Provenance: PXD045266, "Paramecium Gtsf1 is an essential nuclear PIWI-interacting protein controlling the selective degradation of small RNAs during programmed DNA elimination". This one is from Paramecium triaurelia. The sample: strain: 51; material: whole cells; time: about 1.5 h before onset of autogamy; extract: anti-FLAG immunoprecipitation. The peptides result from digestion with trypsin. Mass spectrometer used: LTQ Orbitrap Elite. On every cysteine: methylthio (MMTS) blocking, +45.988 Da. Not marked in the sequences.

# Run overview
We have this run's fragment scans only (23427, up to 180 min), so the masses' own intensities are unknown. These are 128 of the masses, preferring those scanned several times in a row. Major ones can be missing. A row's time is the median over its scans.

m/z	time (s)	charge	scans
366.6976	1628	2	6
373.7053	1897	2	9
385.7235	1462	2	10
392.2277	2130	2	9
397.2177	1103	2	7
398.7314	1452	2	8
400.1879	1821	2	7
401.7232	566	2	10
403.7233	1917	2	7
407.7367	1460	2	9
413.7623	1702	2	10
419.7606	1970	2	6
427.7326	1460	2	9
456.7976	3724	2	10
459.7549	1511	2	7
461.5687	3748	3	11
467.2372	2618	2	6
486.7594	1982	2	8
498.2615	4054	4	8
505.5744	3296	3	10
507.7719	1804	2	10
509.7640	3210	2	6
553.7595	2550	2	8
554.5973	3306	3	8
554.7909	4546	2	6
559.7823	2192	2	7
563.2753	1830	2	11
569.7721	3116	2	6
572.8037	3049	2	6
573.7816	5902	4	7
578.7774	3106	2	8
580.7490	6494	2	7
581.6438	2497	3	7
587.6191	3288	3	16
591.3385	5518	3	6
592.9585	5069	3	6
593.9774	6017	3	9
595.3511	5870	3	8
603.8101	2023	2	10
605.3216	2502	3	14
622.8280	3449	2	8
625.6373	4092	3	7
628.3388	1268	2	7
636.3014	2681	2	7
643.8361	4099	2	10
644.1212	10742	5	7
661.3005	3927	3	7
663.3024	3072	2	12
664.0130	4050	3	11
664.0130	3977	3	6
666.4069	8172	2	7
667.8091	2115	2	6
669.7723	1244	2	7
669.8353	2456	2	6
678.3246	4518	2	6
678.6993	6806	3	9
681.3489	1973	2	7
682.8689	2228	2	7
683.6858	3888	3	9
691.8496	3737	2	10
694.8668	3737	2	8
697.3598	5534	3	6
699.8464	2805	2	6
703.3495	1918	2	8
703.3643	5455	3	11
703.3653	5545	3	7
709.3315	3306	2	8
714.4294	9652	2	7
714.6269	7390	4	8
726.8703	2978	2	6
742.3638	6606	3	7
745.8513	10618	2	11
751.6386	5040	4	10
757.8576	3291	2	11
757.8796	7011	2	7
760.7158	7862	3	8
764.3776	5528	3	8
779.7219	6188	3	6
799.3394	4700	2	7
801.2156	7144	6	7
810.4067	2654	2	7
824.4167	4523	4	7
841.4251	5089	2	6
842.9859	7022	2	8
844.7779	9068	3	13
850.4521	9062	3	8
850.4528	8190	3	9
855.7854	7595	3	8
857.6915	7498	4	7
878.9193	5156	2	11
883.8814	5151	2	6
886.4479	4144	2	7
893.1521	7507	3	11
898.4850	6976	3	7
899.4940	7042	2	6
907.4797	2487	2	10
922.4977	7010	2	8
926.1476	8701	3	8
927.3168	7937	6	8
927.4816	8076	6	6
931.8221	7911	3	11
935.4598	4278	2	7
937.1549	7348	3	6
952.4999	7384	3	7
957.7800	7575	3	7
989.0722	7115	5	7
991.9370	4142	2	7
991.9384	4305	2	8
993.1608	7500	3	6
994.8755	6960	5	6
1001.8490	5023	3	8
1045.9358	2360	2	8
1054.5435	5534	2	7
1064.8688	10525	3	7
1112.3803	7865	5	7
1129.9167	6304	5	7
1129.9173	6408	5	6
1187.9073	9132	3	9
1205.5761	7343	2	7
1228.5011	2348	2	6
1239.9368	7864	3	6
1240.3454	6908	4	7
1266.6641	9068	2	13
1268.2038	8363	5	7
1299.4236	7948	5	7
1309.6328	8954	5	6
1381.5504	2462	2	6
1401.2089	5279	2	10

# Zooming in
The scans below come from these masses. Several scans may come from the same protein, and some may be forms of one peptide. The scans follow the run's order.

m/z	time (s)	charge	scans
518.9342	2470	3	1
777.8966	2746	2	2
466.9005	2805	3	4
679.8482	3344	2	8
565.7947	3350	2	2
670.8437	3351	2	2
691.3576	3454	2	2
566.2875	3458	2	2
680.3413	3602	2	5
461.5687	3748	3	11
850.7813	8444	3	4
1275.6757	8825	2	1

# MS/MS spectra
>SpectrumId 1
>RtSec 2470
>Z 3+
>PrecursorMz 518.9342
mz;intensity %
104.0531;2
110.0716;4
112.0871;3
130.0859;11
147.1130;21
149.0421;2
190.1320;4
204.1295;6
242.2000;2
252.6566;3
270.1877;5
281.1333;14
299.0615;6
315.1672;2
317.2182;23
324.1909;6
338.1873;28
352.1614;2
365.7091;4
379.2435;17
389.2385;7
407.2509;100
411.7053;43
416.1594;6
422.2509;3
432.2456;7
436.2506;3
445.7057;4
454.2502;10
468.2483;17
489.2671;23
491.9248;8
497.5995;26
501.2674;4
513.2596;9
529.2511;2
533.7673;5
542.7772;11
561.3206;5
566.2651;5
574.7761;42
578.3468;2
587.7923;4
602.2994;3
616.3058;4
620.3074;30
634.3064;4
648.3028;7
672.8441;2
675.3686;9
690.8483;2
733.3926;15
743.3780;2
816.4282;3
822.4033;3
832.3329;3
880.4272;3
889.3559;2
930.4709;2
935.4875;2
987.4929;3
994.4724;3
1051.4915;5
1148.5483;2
Fragment assignments: 104.0531 is imm M | 110.0716 is imm H | 112.0871 is imm R-NH3 | 130.0859 is y1-NH3 | 147.1130 is y1 | 204.1295 is b3(2+) | 242.2000 is a2 | 252.6566 is b4(2+) | 317.2182 is y3 | 338.1873 is b6(2+) | 389.2385 is b3-H2O | 407.2509 is b3 | 411.7053 is b7(2+) | 416.1594 is int PGNM(ox) | 432.2456 is y4 | 468.2483 is b8(2+) | 489.2671 is y5 | 497.5995 is precursor-CH4SO(3+) | 513.2596 is precursor-NH3(3+) | 533.7673 is b9(2+) | 542.7772 is y11-CH4SO(2+) | 561.3206 is b5 | 566.2651 is y11-NH3(2+) | 574.7761 is y11(2+) | 620.3074 is y6 | 648.3028 is b12(2+) | 675.3686 is b6 | 733.3926 is y7 | 816.4282 is y8-CH4SO | 822.4033 is b7 | 880.4272 is y8 | 930.4709 is y9-CH4SO | 935.4875 is b8 | 987.4929 is y10-CH4SO | 994.4724 is y9 | 1051.4915 is y10 | 1148.5483 is y11
Top candidate: RIHPGNM(ox)LMGN(deam)GLK, 99%

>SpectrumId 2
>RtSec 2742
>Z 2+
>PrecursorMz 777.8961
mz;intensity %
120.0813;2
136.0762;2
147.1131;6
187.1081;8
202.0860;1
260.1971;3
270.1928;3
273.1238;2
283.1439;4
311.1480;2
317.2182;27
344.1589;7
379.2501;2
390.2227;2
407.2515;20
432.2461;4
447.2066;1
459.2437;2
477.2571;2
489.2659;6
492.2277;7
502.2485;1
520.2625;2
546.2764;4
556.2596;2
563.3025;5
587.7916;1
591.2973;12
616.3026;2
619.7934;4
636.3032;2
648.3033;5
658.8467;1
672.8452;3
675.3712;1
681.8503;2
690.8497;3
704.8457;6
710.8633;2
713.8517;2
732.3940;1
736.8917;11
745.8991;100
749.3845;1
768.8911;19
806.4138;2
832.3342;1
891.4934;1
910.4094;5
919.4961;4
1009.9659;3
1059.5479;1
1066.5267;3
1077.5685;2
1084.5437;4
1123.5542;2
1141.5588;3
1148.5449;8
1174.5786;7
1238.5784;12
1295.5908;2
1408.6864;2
The same neutral mass as scan 1, at another charge, but 5 min later. A modification may sit on another residue here, which would move the fragments between the two sites. The peaks in common include that scan's b3, b6, b12(2+), y1, y3, y4, y5 and y11.
Fragment assignments: 147.1131 is y1 | 260.1971 is y2 | 270.1928 is b2 | 317.2182 is y3 | 390.2227 is b3-NH3 | 407.2515 is b3 | 432.2461 is y4 | 489.2659 is y5 | 619.7934 is b11(2+) | 636.3032 is y6 | 648.3033 is b12(2+) | 675.3712 is b6 | 704.8457 is b13(2+) | 745.8991 is precursor-CH4SO(2+) | 749.3845 is y7 | 768.8911 is precursor-H2O(2+) | 806.4138 is b7 | 891.4934 is a8 | 919.4961 is b8 | 1059.5479 is b10-CH4SO | 1066.5267 is b9 | 1084.5437 is y11-CH4SO | 1123.5542 is b10 | 1148.5449 is y11 | 1174.5786 is b11-CH4SO | 1238.5784 is b11 | 1295.5908 is b12 | 1408.6864 is b13
Top candidate: RIHPGNMLM(ox)GN(deam)GLK, 99%

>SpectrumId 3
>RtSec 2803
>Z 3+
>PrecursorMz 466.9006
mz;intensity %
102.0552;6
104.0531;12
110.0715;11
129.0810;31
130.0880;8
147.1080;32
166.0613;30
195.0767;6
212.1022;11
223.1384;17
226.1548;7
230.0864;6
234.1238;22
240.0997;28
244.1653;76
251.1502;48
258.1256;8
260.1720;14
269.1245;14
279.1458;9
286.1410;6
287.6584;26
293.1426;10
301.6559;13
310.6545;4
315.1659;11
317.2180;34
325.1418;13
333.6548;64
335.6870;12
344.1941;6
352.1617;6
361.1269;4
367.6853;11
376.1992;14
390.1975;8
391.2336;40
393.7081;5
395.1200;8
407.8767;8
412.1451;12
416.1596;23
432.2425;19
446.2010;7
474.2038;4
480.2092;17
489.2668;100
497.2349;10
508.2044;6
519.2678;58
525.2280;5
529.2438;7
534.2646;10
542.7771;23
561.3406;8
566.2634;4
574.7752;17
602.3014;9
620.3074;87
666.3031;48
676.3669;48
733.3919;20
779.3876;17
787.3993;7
Relative to scan 2, the neutral mass is about 156.10 Da lighter. Shared peaks include scan 2's y3, y4 and y5. Shifted by that mass: scan 2's b3 to 251.1502 (b2 here), b6 to 519.2678 (b5 here).
Fragment assignments: 104.0531 is imm M | 110.0715 is imm H | 130.0880 is y1-NH3 | 251.1502 is b2 | 269.1245 is int PGN | 286.1410 is int N(deam)GL | 310.6545 is y6(2+) | 317.2180 is y3 | 325.1418 is b6-NH3(2+) | 333.6548 is b6(2+) | 390.1975 is b7(2+) | 416.1596 is int PGNM(ox) | 432.2425 is y4 | 489.2668 is y5 | 519.2678 is b5 | 529.2438 is int PGNM(ox)L | 542.7771 is y11-CH4SO(2+) | 566.2634 is y11-NH3(2+) | 574.7752 is y11(2+) | 602.3014 is b6-CH4SO | 620.3074 is y6 | 666.3031 is b6 | 733.3919 is y7 | 779.3876 is b7
Top candidate: IHPGNM(ox)LMGN(deam)GLK, 90% or IHP(ox)GNMLMGN(deam)GLK, 5%

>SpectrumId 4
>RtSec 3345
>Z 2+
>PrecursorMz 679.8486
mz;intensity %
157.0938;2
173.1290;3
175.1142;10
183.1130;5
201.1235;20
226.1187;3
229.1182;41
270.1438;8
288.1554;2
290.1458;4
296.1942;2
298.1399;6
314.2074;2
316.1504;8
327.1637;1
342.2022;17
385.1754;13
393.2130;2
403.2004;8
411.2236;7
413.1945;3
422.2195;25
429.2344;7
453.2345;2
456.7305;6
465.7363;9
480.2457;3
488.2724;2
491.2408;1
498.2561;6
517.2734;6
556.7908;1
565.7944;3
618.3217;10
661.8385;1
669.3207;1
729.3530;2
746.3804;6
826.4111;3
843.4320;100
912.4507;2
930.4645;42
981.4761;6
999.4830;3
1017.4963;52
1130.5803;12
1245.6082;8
Fragment assignments: 201.1235 is a2 | 226.1187 is int PQ | 229.1182 is b2 | 270.1438 is int LSS-H2O | 288.1554 is int LSS | 290.1458 is y2 | 298.1399 is int DLS-H2O | 314.2074 is a3 | 316.1504 is int DLS | 327.1637 is int PQT | 342.2022 is b3 | 411.2236 is b4-H2O | 422.2195 is y7(2+) | 429.2344 is b4 | 456.7305 is y8-H2O(2+) | 465.7363 is y8(2+) | 498.2561 is b5-H2O | 517.2734 is y4 | 556.7908 is y10-H2O(2+) | 565.7944 is y10(2+) | 618.3217 is y5 | 669.3207 is int PQTNLD | 729.3530 is y6-NH3 | 746.3804 is y6 | 826.4111 is y7-NH3 | 843.4320 is y7 | 912.4507 is y8-H2O | 930.4645 is y8 | 999.4830 is y9-H2O | 1017.4963 is y9 | 1130.5803 is y10 | 1245.6082 is y11
Top candidate: LDLSSPQTNLDR, 99%

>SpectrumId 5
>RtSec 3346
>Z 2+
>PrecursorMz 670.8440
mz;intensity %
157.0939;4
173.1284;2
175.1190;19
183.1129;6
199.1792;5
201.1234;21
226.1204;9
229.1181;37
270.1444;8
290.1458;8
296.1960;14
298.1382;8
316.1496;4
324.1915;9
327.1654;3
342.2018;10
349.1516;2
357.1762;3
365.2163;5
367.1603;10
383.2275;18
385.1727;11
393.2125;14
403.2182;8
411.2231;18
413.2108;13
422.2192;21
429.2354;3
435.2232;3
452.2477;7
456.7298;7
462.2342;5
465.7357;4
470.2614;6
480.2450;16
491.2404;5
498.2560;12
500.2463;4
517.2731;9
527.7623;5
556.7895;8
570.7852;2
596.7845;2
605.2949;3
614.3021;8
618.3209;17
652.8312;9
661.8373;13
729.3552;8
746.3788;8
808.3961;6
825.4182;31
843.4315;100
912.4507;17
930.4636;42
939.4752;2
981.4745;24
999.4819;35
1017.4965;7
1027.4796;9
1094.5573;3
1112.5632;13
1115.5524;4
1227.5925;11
Relative to scan 4, the neutral mass is about 18.01 Da lighter. Recurring here: scan 4's y2, y4, y5, y6, y7, y7(2+), y8 and y8(2+). Moved by the same mass, divided by the ion's charge: scan 4's b4 to 411.2231, y9 to 999.4819, y10 to 1112.5632, y10(2+) to 556.7895, y11 to 1227.5925.
Fragment assignments: 175.1190 is y1 | 183.1129 is int LS(-h2o) | 201.1234 is a2 | 226.1204 is int PQ | 229.1181 is b2 | 270.1444 is int LS(-h2o)S | 290.1458 is y2 | 298.1382 is int DLS(-h2o) | 324.1915 is b3-H2O | 327.1654 is int PQT | 342.2018 is b3 | 383.2275 is a4 | 385.1727 is int DLS(-h2o)S | 393.2125 is b4-H2O | 411.2231 is b4 | 413.2108 is y7-H2O(2+) | 422.2192 is y7(2+) | 456.7298 is y8-H2O(2+) | 465.7357 is y8(2+) | 470.2614 is a5 | 480.2450 is b5-H2O | 491.2404 is y9-H2O(2+) | 498.2560 is b5 | 500.2463 is y9(2+) | 517.2731 is y4 | 556.7895 is y10(2+) | 605.2949 is y11-H2O(2+) | 614.3021 is y11(2+) | 618.3209 is y5 | 661.8373 is precursor-H2O(2+) | 729.3552 is y6-NH3 | 746.3788 is y6 | 825.4182 is y7-H2O | 843.4315 is y7 | 912.4507 is y8-H2O | 930.4636 is y8 | 981.4745 is y9-H2O | 999.4819 is y9 | 1094.5573 is y10-H2O | 1112.5632 is y10 | 1227.5925 is y11
Top candidate: LDLS(-h2o)SPQTNLDR, 75% or LDLSS(-h2o)PQTNLDR, 15%

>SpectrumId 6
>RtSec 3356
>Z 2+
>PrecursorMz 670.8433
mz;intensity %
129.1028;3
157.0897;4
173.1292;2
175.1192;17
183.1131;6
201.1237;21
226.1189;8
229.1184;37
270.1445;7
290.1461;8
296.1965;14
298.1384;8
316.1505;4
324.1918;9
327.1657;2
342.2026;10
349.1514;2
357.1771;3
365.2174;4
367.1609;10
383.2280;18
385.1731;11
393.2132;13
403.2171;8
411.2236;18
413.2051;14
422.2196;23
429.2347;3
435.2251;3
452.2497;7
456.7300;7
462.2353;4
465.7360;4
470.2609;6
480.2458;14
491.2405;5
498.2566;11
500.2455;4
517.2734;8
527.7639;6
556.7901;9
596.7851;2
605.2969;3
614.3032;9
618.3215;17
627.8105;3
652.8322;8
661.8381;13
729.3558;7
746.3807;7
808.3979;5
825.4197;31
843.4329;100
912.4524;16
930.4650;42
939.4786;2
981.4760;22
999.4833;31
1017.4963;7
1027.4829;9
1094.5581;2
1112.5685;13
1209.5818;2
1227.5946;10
Compared with scan 4, the neutral mass is about 18.01 Da lighter. The peaks in common include that scan's y2, y4, y5, y6, y7, y7(2+), y8 and y8(2+). Moved by the same mass, divided by the ion's charge: scan 4's b4 to 411.2236, y9 to 999.4833, y10 to 1112.5685, y10(2+) to 556.7901, y11 to 1227.5946.
Fragment assignments: 175.1192 is y1 | 183.1131 is int LS(-h2o) | 201.1237 is a2 | 226.1189 is int PQ | 229.1184 is b2 | 270.1445 is int LS(-h2o)S | 290.1461 is y2 | 298.1384 is int DLS(-h2o) | 324.1918 is b3-H2O | 327.1657 is int PQT | 342.2026 is b3 | 383.2280 is a4 | 385.1731 is int DLS(-h2o)S | 393.2132 is b4-H2O | 411.2236 is b4 | 422.2196 is y7(2+) | 456.7300 is y8-H2O(2+) | 465.7360 is y8(2+) | 470.2609 is a5 | 480.2458 is b5-H2O | 491.2405 is y9-H2O(2+) | 498.2566 is b5 | 500.2455 is y9(2+) | 517.2734 is y4 | 556.7901 is y10(2+) | 605.2969 is y11-H2O(2+) | 614.3032 is y11(2+) | 618.3215 is y5 | 661.8381 is precursor-H2O(2+) | 729.3558 is y6-NH3 | 746.3807 is y6 | 825.4197 is y7-H2O | 843.4329 is y7 | 912.4524 is y8-H2O | 930.4650 is y8 | 981.4760 is y9-H2O | 999.4833 is y9 | 1094.5581 is y10-H2O | 1112.5685 is y10 | 1209.5818 is y11-H2O | 1227.5946 is y11
Top candidate: LDLS(-h2o)SPQTNLDR, 70% or LDLSS(-h2o)PQTNLDR, 15%

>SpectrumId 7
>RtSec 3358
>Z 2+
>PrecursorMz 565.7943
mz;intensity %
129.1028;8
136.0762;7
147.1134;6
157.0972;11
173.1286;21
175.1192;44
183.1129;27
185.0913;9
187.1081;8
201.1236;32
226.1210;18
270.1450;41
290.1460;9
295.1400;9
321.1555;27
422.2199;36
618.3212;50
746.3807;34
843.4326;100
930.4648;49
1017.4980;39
Against scan 4, this peptide measures about 228.11 Da lighter. Recurring here: scan 4's y2, y5, y6, y7, y7(2+), y8 and y9. Shifted by that mass: scan 4's b4 to 201.1236 (b2 here).
Fragment assignments: 157.0972 is int SP-CO | 173.1286 is a2 | 175.1192 is y1 | 183.1129 is b2-H2O | 185.0913 is int SP | 201.1236 is b2 | 226.1210 is int PQ | 270.1450 is b3-H2O | 290.1460 is y2 | 422.2199 is y7(2+) | 618.3212 is y5 | 746.3807 is y6 | 843.4326 is y7 | 930.4648 is y8 | 1017.4980 is y9
Top candidate: LSSPQTNLDR, 99%

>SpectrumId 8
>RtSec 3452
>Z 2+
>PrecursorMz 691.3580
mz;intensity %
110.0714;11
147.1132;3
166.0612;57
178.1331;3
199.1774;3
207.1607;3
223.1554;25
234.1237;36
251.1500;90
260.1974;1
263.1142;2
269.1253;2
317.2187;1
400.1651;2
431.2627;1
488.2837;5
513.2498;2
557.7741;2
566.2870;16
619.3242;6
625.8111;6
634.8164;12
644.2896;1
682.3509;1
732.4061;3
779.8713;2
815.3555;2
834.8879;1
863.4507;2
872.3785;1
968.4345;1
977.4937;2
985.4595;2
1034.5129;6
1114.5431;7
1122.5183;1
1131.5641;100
Against scan 3, this peptide measures about 16.98 Da lighter. Recurring here: scan 3's b2 and y3. Moved by the same mass, divided by the ion's charge: that scan's y11(2+) to 566.2870.
Fragment assignments: 110.0714 is imm H | 147.1132 is y1 | 223.1554 is a2 | 251.1500 is b2 | 260.1974 is y2 | 269.1253 is int PGN | 317.2187 is y3 | 400.1651 is int PGNM | 431.2627 is y4 | 488.2837 is y5 | 513.2498 is int PGNML | 557.7741 is y11-NH3(2+) | 566.2870 is y11(2+) | 619.3242 is y6 | 634.8164 is y12(2+) | 644.2896 is int PGNMLM | 682.3509 is precursor-H2O(2+) | 732.4061 is y7 | 863.4507 is y8 | 977.4937 is y9 | 1034.5129 is y10 | 1114.5431 is y11-NH3 | 1122.5183 is b11 | 1131.5641 is y11
Top candidate: IHPGNMLMGNGLK, 99%

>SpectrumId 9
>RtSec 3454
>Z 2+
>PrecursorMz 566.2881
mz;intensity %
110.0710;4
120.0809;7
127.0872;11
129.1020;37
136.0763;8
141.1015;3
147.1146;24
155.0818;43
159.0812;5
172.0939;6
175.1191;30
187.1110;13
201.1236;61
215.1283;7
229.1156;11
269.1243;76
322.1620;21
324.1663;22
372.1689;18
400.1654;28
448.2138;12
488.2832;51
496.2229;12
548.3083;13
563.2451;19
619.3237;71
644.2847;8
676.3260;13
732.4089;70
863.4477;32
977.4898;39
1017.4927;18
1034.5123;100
Against scan 8, this peptide measures about 250.14 Da lighter. The peaks in common include that scan's y1, y5, y6, y7, y8, y9 and y10.
Fragment assignments: 127.0872 is a2 | 129.1020 is y1-H2O | 147.1146 is y1 | 155.0818 is b2 | 269.1243 is b3 | 372.1689 is a4 | 400.1654 is b4 | 488.2832 is y5 | 496.2229 is b5-NH3 | 619.3237 is y6 | 644.2847 is b6 | 732.4089 is y7 | 863.4477 is y8 | 977.4898 is y9 | 1017.4927 is y10-NH3 | 1034.5123 is y10
Top candidate: PGNMLMGNGLK, 99%

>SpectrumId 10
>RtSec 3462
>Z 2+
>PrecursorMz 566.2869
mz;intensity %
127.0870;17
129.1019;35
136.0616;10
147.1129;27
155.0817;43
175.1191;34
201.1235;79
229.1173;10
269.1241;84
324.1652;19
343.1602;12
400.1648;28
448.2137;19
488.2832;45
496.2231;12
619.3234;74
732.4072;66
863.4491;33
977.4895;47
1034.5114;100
Same precursor as scan 9 and at about the same time. Shared peaks include scan 9's b4, y1, y5, y6, y7, y8, y9 and y10.
Fragment assignments: 127.0870 is a2 | 129.1019 is y1-H2O | 147.1129 is y1 | 155.0817 is b2 | 269.1241 is b3 | 400.1648 is b4 | 488.2832 is y5 | 496.2231 is b5-NH3 | 619.3234 is y6 | 732.4072 is y7 | 863.4491 is y8 | 977.4895 is y9 | 1034.5114 is y10
Top candidate: PGNMLMGNGLK, 99%

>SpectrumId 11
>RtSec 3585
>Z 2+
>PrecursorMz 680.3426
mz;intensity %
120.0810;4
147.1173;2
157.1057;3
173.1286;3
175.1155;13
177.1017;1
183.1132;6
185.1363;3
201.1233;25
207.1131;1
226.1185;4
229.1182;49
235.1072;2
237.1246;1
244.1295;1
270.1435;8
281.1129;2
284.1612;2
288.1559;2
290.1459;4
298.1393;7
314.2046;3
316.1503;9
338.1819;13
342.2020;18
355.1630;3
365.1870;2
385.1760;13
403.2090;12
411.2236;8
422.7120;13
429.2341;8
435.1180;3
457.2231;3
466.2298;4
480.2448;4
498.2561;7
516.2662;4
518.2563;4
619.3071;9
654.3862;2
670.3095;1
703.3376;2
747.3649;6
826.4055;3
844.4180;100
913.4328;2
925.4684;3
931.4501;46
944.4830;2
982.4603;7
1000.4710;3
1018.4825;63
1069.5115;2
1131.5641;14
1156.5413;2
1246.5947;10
Compared with scan 4, the neutral mass is about 0.99 Da heavier. Shared peaks include scan 4's b2, b3, b4 and y2. Shifted by that mass, divided by the ion's charge: that scan's y4 to 518.2563, y5 to 619.3071, y6 to 747.3649, y7 to 844.4180, y7(2+) to 422.7120.
Fragment assignments: 201.1233 is a2 | 226.1185 is int PQ | 229.1182 is b2 | 270.1435 is int LSS-H2O | 288.1559 is int LSS | 290.1459 is y2 | 298.1393 is int DLS-H2O | 314.2046 is a3 | 316.1503 is int DLS | 342.2020 is b3 | 411.2236 is b4-H2O | 422.7120 is y7(2+) | 429.2341 is b4 | 457.2231 is y8-H2O(2+) | 466.2298 is y8(2+) | 498.2561 is b5-H2O | 516.2662 is b5 | 518.2563 is y4 | 619.3071 is y5 | 670.3095 is int PQTN(deam)LD | 747.3649 is y6 | 826.4055 is y7-H2O | 844.4180 is y7 | 913.4328 is y8-H2O | 931.4501 is y8 | 1000.4710 is y9-H2O | 1018.4825 is y9 | 1131.5641 is y10 | 1246.5947 is y11
Top candidate: LDLSSPQTN(deam)LDR, 95%

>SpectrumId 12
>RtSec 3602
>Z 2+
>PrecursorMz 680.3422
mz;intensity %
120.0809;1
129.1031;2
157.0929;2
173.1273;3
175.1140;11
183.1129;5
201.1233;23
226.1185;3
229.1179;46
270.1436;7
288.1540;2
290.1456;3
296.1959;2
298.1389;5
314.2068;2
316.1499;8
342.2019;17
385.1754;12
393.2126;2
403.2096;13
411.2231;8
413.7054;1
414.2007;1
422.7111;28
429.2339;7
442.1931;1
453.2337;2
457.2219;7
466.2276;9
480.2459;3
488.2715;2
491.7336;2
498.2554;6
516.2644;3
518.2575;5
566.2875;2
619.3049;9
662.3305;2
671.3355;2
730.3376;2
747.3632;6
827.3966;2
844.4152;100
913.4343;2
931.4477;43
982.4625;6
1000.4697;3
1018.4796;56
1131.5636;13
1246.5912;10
The same precursor as scan 11 and at about the same time. The peaks in common include scan 11's y6, y7, y7(2+), y8, y8(2+), y9, y10 and y11.
Fragment assignments: 201.1233 is a2 | 226.1185 is int PQ | 229.1179 is b2 | 270.1436 is int LSS-H2O | 288.1540 is int LSS | 290.1456 is y2 | 298.1389 is int DLS-H2O | 314.2068 is a3 | 316.1499 is int DLS | 342.2019 is b3 | 411.2231 is b4-H2O | 413.7054 is y7-H2O(2+) | 414.2007 is y7-NH3(2+) | 422.7111 is y7(2+) | 429.2339 is b4 | 442.1931 is int PQTN(deam) | 457.2219 is y8-H2O(2+) | 466.2276 is y8(2+) | 488.2715 is a5 | 498.2554 is b5-H2O | 516.2644 is b5 | 518.2575 is y4 | 566.2875 is y10(2+) | 619.3049 is y5 | 671.3355 is precursor-H2O(2+) | 730.3376 is y6-NH3 | 747.3632 is y6 | 827.3966 is y7-NH3 | 844.4152 is y7 | 913.4343 is y8-H2O | 931.4477 is y8 | 1000.4697 is y9-H2O | 1018.4796 is y9 | 1131.5636 is y10 | 1246.5912 is y11
Top candidate: LDLSSPQTN(deam)LDR, 95%

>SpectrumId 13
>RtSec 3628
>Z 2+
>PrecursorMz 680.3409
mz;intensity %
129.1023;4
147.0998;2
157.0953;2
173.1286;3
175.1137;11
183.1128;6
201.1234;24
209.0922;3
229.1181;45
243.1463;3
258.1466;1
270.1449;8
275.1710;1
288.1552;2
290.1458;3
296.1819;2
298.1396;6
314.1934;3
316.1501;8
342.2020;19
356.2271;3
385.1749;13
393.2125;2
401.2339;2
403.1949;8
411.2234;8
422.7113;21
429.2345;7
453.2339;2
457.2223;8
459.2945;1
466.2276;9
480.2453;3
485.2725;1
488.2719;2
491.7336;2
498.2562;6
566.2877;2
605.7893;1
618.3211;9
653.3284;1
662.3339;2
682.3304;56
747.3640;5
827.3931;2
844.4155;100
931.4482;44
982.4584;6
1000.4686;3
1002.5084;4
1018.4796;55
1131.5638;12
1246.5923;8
The same precursor as scan 12 and at about the same time. A modification may sit on another residue here, which would move the fragments between the two sites. Recurring here: scan 12's y7, y7(2+), y8, y8(2+), y9, y10, y10(2+) and y11.
Fragment assignments: 201.1234 is a2 | 229.1181 is b2 | 270.1449 is int LSS-H2O | 288.1552 is int LSS | 290.1458 is y2 | 298.1396 is int DLS-H2O | 316.1501 is int DLS | 342.2020 is b3 | 411.2234 is b4-H2O | 422.7113 is y7(2+) | 429.2345 is b4 | 457.2223 is y8-H2O(2+) | 466.2276 is y8(2+) | 498.2562 is b5-H2O | 566.2877 is y10(2+) | 618.3211 is y5 | 747.3640 is y6 | 827.3931 is y7-NH3 | 844.4155 is y7 | 931.4482 is y8 | 1000.4686 is y9-H2O | 1018.4796 is y9 | 1131.5638 is y10 | 1246.5923 is y11
Top candidate: LDLSSPQ(deam)TNLDR, 95%

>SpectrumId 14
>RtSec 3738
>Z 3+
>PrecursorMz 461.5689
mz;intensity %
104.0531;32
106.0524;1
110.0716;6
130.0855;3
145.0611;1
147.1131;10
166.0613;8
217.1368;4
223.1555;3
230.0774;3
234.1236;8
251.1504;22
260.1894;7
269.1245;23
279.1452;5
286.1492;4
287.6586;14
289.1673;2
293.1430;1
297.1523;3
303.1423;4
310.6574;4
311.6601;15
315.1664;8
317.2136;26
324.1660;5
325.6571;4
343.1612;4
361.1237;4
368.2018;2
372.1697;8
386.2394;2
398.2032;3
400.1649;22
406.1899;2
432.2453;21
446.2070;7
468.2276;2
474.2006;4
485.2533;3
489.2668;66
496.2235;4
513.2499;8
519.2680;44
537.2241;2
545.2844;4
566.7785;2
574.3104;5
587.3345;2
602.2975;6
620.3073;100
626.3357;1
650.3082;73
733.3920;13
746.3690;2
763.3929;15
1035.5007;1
Relative to scan 8, this peptide measures about 0.98 Da heavier. Shared peaks include scan 8's b2 and y1. Moved by the same mass: that scan's y4 to 432.2453, y5 to 489.2668, y6 to 620.3073, y7 to 733.3920, y10 to 1035.5007.
Fragment assignments: 104.0531 is imm M | 110.0716 is imm H | 130.0855 is y1-NH3 | 147.1131 is y1 | 223.1555 is a2 | 230.0774 is int GN(deam)G | 251.1504 is b2 | 269.1245 is int PGN | 310.6574 is y6(2+) | 325.6571 is b6(2+) | 343.1612 is int GN(deam)GL | 400.1649 is int PGNM | 432.2453 is y4 | 489.2668 is y5 | 513.2499 is int PGNML | 519.2680 is b5 | 566.7785 is y11(2+) | 620.3073 is y6 | 650.3082 is b6 | 733.3920 is y7 | 746.3690 is b7-NH3 | 763.3929 is b7 | 1035.5007 is y10
Top candidate: IHPGNMLMGN(deam)GLK, 99%

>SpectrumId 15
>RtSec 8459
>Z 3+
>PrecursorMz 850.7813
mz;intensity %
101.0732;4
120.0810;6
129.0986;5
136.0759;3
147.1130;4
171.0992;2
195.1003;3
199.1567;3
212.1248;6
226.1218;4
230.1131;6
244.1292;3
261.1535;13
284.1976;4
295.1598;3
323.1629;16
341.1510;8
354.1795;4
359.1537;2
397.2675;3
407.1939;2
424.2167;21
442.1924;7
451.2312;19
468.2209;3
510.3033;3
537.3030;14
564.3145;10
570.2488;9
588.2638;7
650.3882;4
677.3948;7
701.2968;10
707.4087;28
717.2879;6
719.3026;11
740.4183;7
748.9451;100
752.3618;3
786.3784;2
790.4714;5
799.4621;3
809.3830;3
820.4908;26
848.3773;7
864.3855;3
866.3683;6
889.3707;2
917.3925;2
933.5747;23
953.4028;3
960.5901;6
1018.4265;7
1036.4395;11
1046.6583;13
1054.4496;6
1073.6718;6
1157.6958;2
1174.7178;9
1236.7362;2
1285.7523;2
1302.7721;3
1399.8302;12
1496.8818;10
Fragment assignments: 120.0810 is imm F | 136.0759 is imm Y | 147.1130 is y1 | 230.1131 is int TQ | 244.1292 is y2-NH3 | 261.1535 is y2 | 284.1976 is int ILG | 354.1795 is int PQQ | 359.1537 is b3 | 407.1939 is y3-NH3 | 424.2167 is y3 | 442.1924 is b4-H2O | 451.2312 is int PPQQ | 537.3030 is y4 | 564.3145 is int PPQQL | 570.2488 is b5-H2O | 588.2638 is b5 | 650.3882 is y5 | 677.3948 is int PPQQLI | 701.2968 is b6-H2O | 707.4087 is y6 | 719.3026 is b6 | 748.9451 is y13(2+) | 799.4621 is y14(2+) | 820.4908 is y7 | 866.3683 is b7 | 933.5747 is y8 | 953.4028 is b8 | 1036.4395 is b9-H2O | 1046.6583 is y9 | 1054.4496 is b9 | 1157.6958 is y10-NH3 | 1174.7178 is y10 | 1285.7523 is y11-NH3 | 1302.7721 is y11 | 1399.8302 is y12 | 1496.8818 is y13
Top candidate: Q(deam)TQTQMFSTPPQQLILGIIYNK, 75% or QTQ(deam)TQMFSTPPQQLILGIIYNK, 20%

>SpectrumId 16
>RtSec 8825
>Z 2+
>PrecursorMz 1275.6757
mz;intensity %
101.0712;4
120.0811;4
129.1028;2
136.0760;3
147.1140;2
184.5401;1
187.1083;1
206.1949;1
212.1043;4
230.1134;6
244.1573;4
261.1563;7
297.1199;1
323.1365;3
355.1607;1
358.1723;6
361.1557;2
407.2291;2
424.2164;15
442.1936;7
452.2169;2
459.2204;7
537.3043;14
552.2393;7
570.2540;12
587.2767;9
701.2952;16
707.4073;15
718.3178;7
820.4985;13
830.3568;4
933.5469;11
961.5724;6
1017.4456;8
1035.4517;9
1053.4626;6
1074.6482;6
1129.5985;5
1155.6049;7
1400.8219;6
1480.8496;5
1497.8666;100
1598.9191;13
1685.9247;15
Fragment assignments: 101.0712 is a1 | 120.0811 is imm F | 129.1028 is y1-H2O | 136.0760 is imm Y | 147.1140 is y1 | 212.1043 is b2-H2O | 230.1134 is b2 | 261.1563 is y2 | 355.1607 is int PQ(deam)Q | 358.1723 is b3 | 361.1557 is int TQM | 424.2164 is y3 | 442.1936 is b4-NH3 | 452.2169 is int PPQ(deam)Q | 459.2204 is b4 | 537.3043 is y4 | 570.2540 is b5-NH3 | 587.2767 is b5 | 701.2952 is b6-NH3 | 707.4073 is y6 | 718.3178 is b6 | 820.4985 is y7 | 1035.4517 is b9-H2O | 1053.4626 is b9 | 1400.8219 is y12 | 1480.8496 is y13-NH3 | 1497.8666 is y13 | 1598.9191 is y14 | 1685.9247 is y15
Top candidate: QTQTQMFSTPPQ(deam)QLILGIIYNK, 45% or QTQTQMFSTPPQQ(deam)LILGIIYNK, 45%

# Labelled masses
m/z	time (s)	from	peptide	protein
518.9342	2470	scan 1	RIHPGNM(ox)LMGN(deam)GLK	Uncharacterized protein (A0A8S1VPL6)
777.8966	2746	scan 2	RIHPGNMLM(ox)GN(deam)GLK	Uncharacterized protein (A0A8S1VPL6)
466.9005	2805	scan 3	IHPGNM(ox)LMGN(deam)GLK (site uncertain)	Uncharacterized protein (A0A8S1VPL6)
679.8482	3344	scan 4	LDLSSPQTNLDR	Uncharacterized protein (A0A8S1VPL6)
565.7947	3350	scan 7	LSSPQTNLDR	Uncharacterized protein (A0A8S1VPL6)
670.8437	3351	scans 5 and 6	LDLS(-h2o)SPQTNLDR (site uncertain)	Uncharacterized protein (A0A8S1VPL6)
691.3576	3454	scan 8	IHPGNMLMGNGLK	Uncharacterized protein (A0A8S1VPL6)
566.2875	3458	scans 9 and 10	PGNMLMGNGLK	Uncharacterized protein (A0A8S1VPL6)
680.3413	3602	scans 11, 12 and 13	LDLSSPQTN(deam)LDR	Uncharacterized protein (A0A8S1VPL6)
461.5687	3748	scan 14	IHPGNMLMGN(deam)GLK	Uncharacterized protein (A0A8S1VPL6)
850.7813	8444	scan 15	Q(deam)TQTQMFSTPPQQLILGIIYNK (site uncertain)	Uncharacterized protein (A0A8S1VPL6)
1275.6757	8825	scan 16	QTQTQMFSTPPQ(deam)QLILGIIYNK (site uncertain)	Uncharacterized protein (A0A8S1VPL6)

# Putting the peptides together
- Scans 1, 2, 3, 4, 5, 6, 7, 8, 9, 10, 11, 12, 13, 14, 15 and 16: 6 peptides of Uncharacterized protein (POCTA_138.1.T0710179, A0A8S1VPL6, Paramecium octaurelia). These scans cover residues 351-398 of its 774 residues.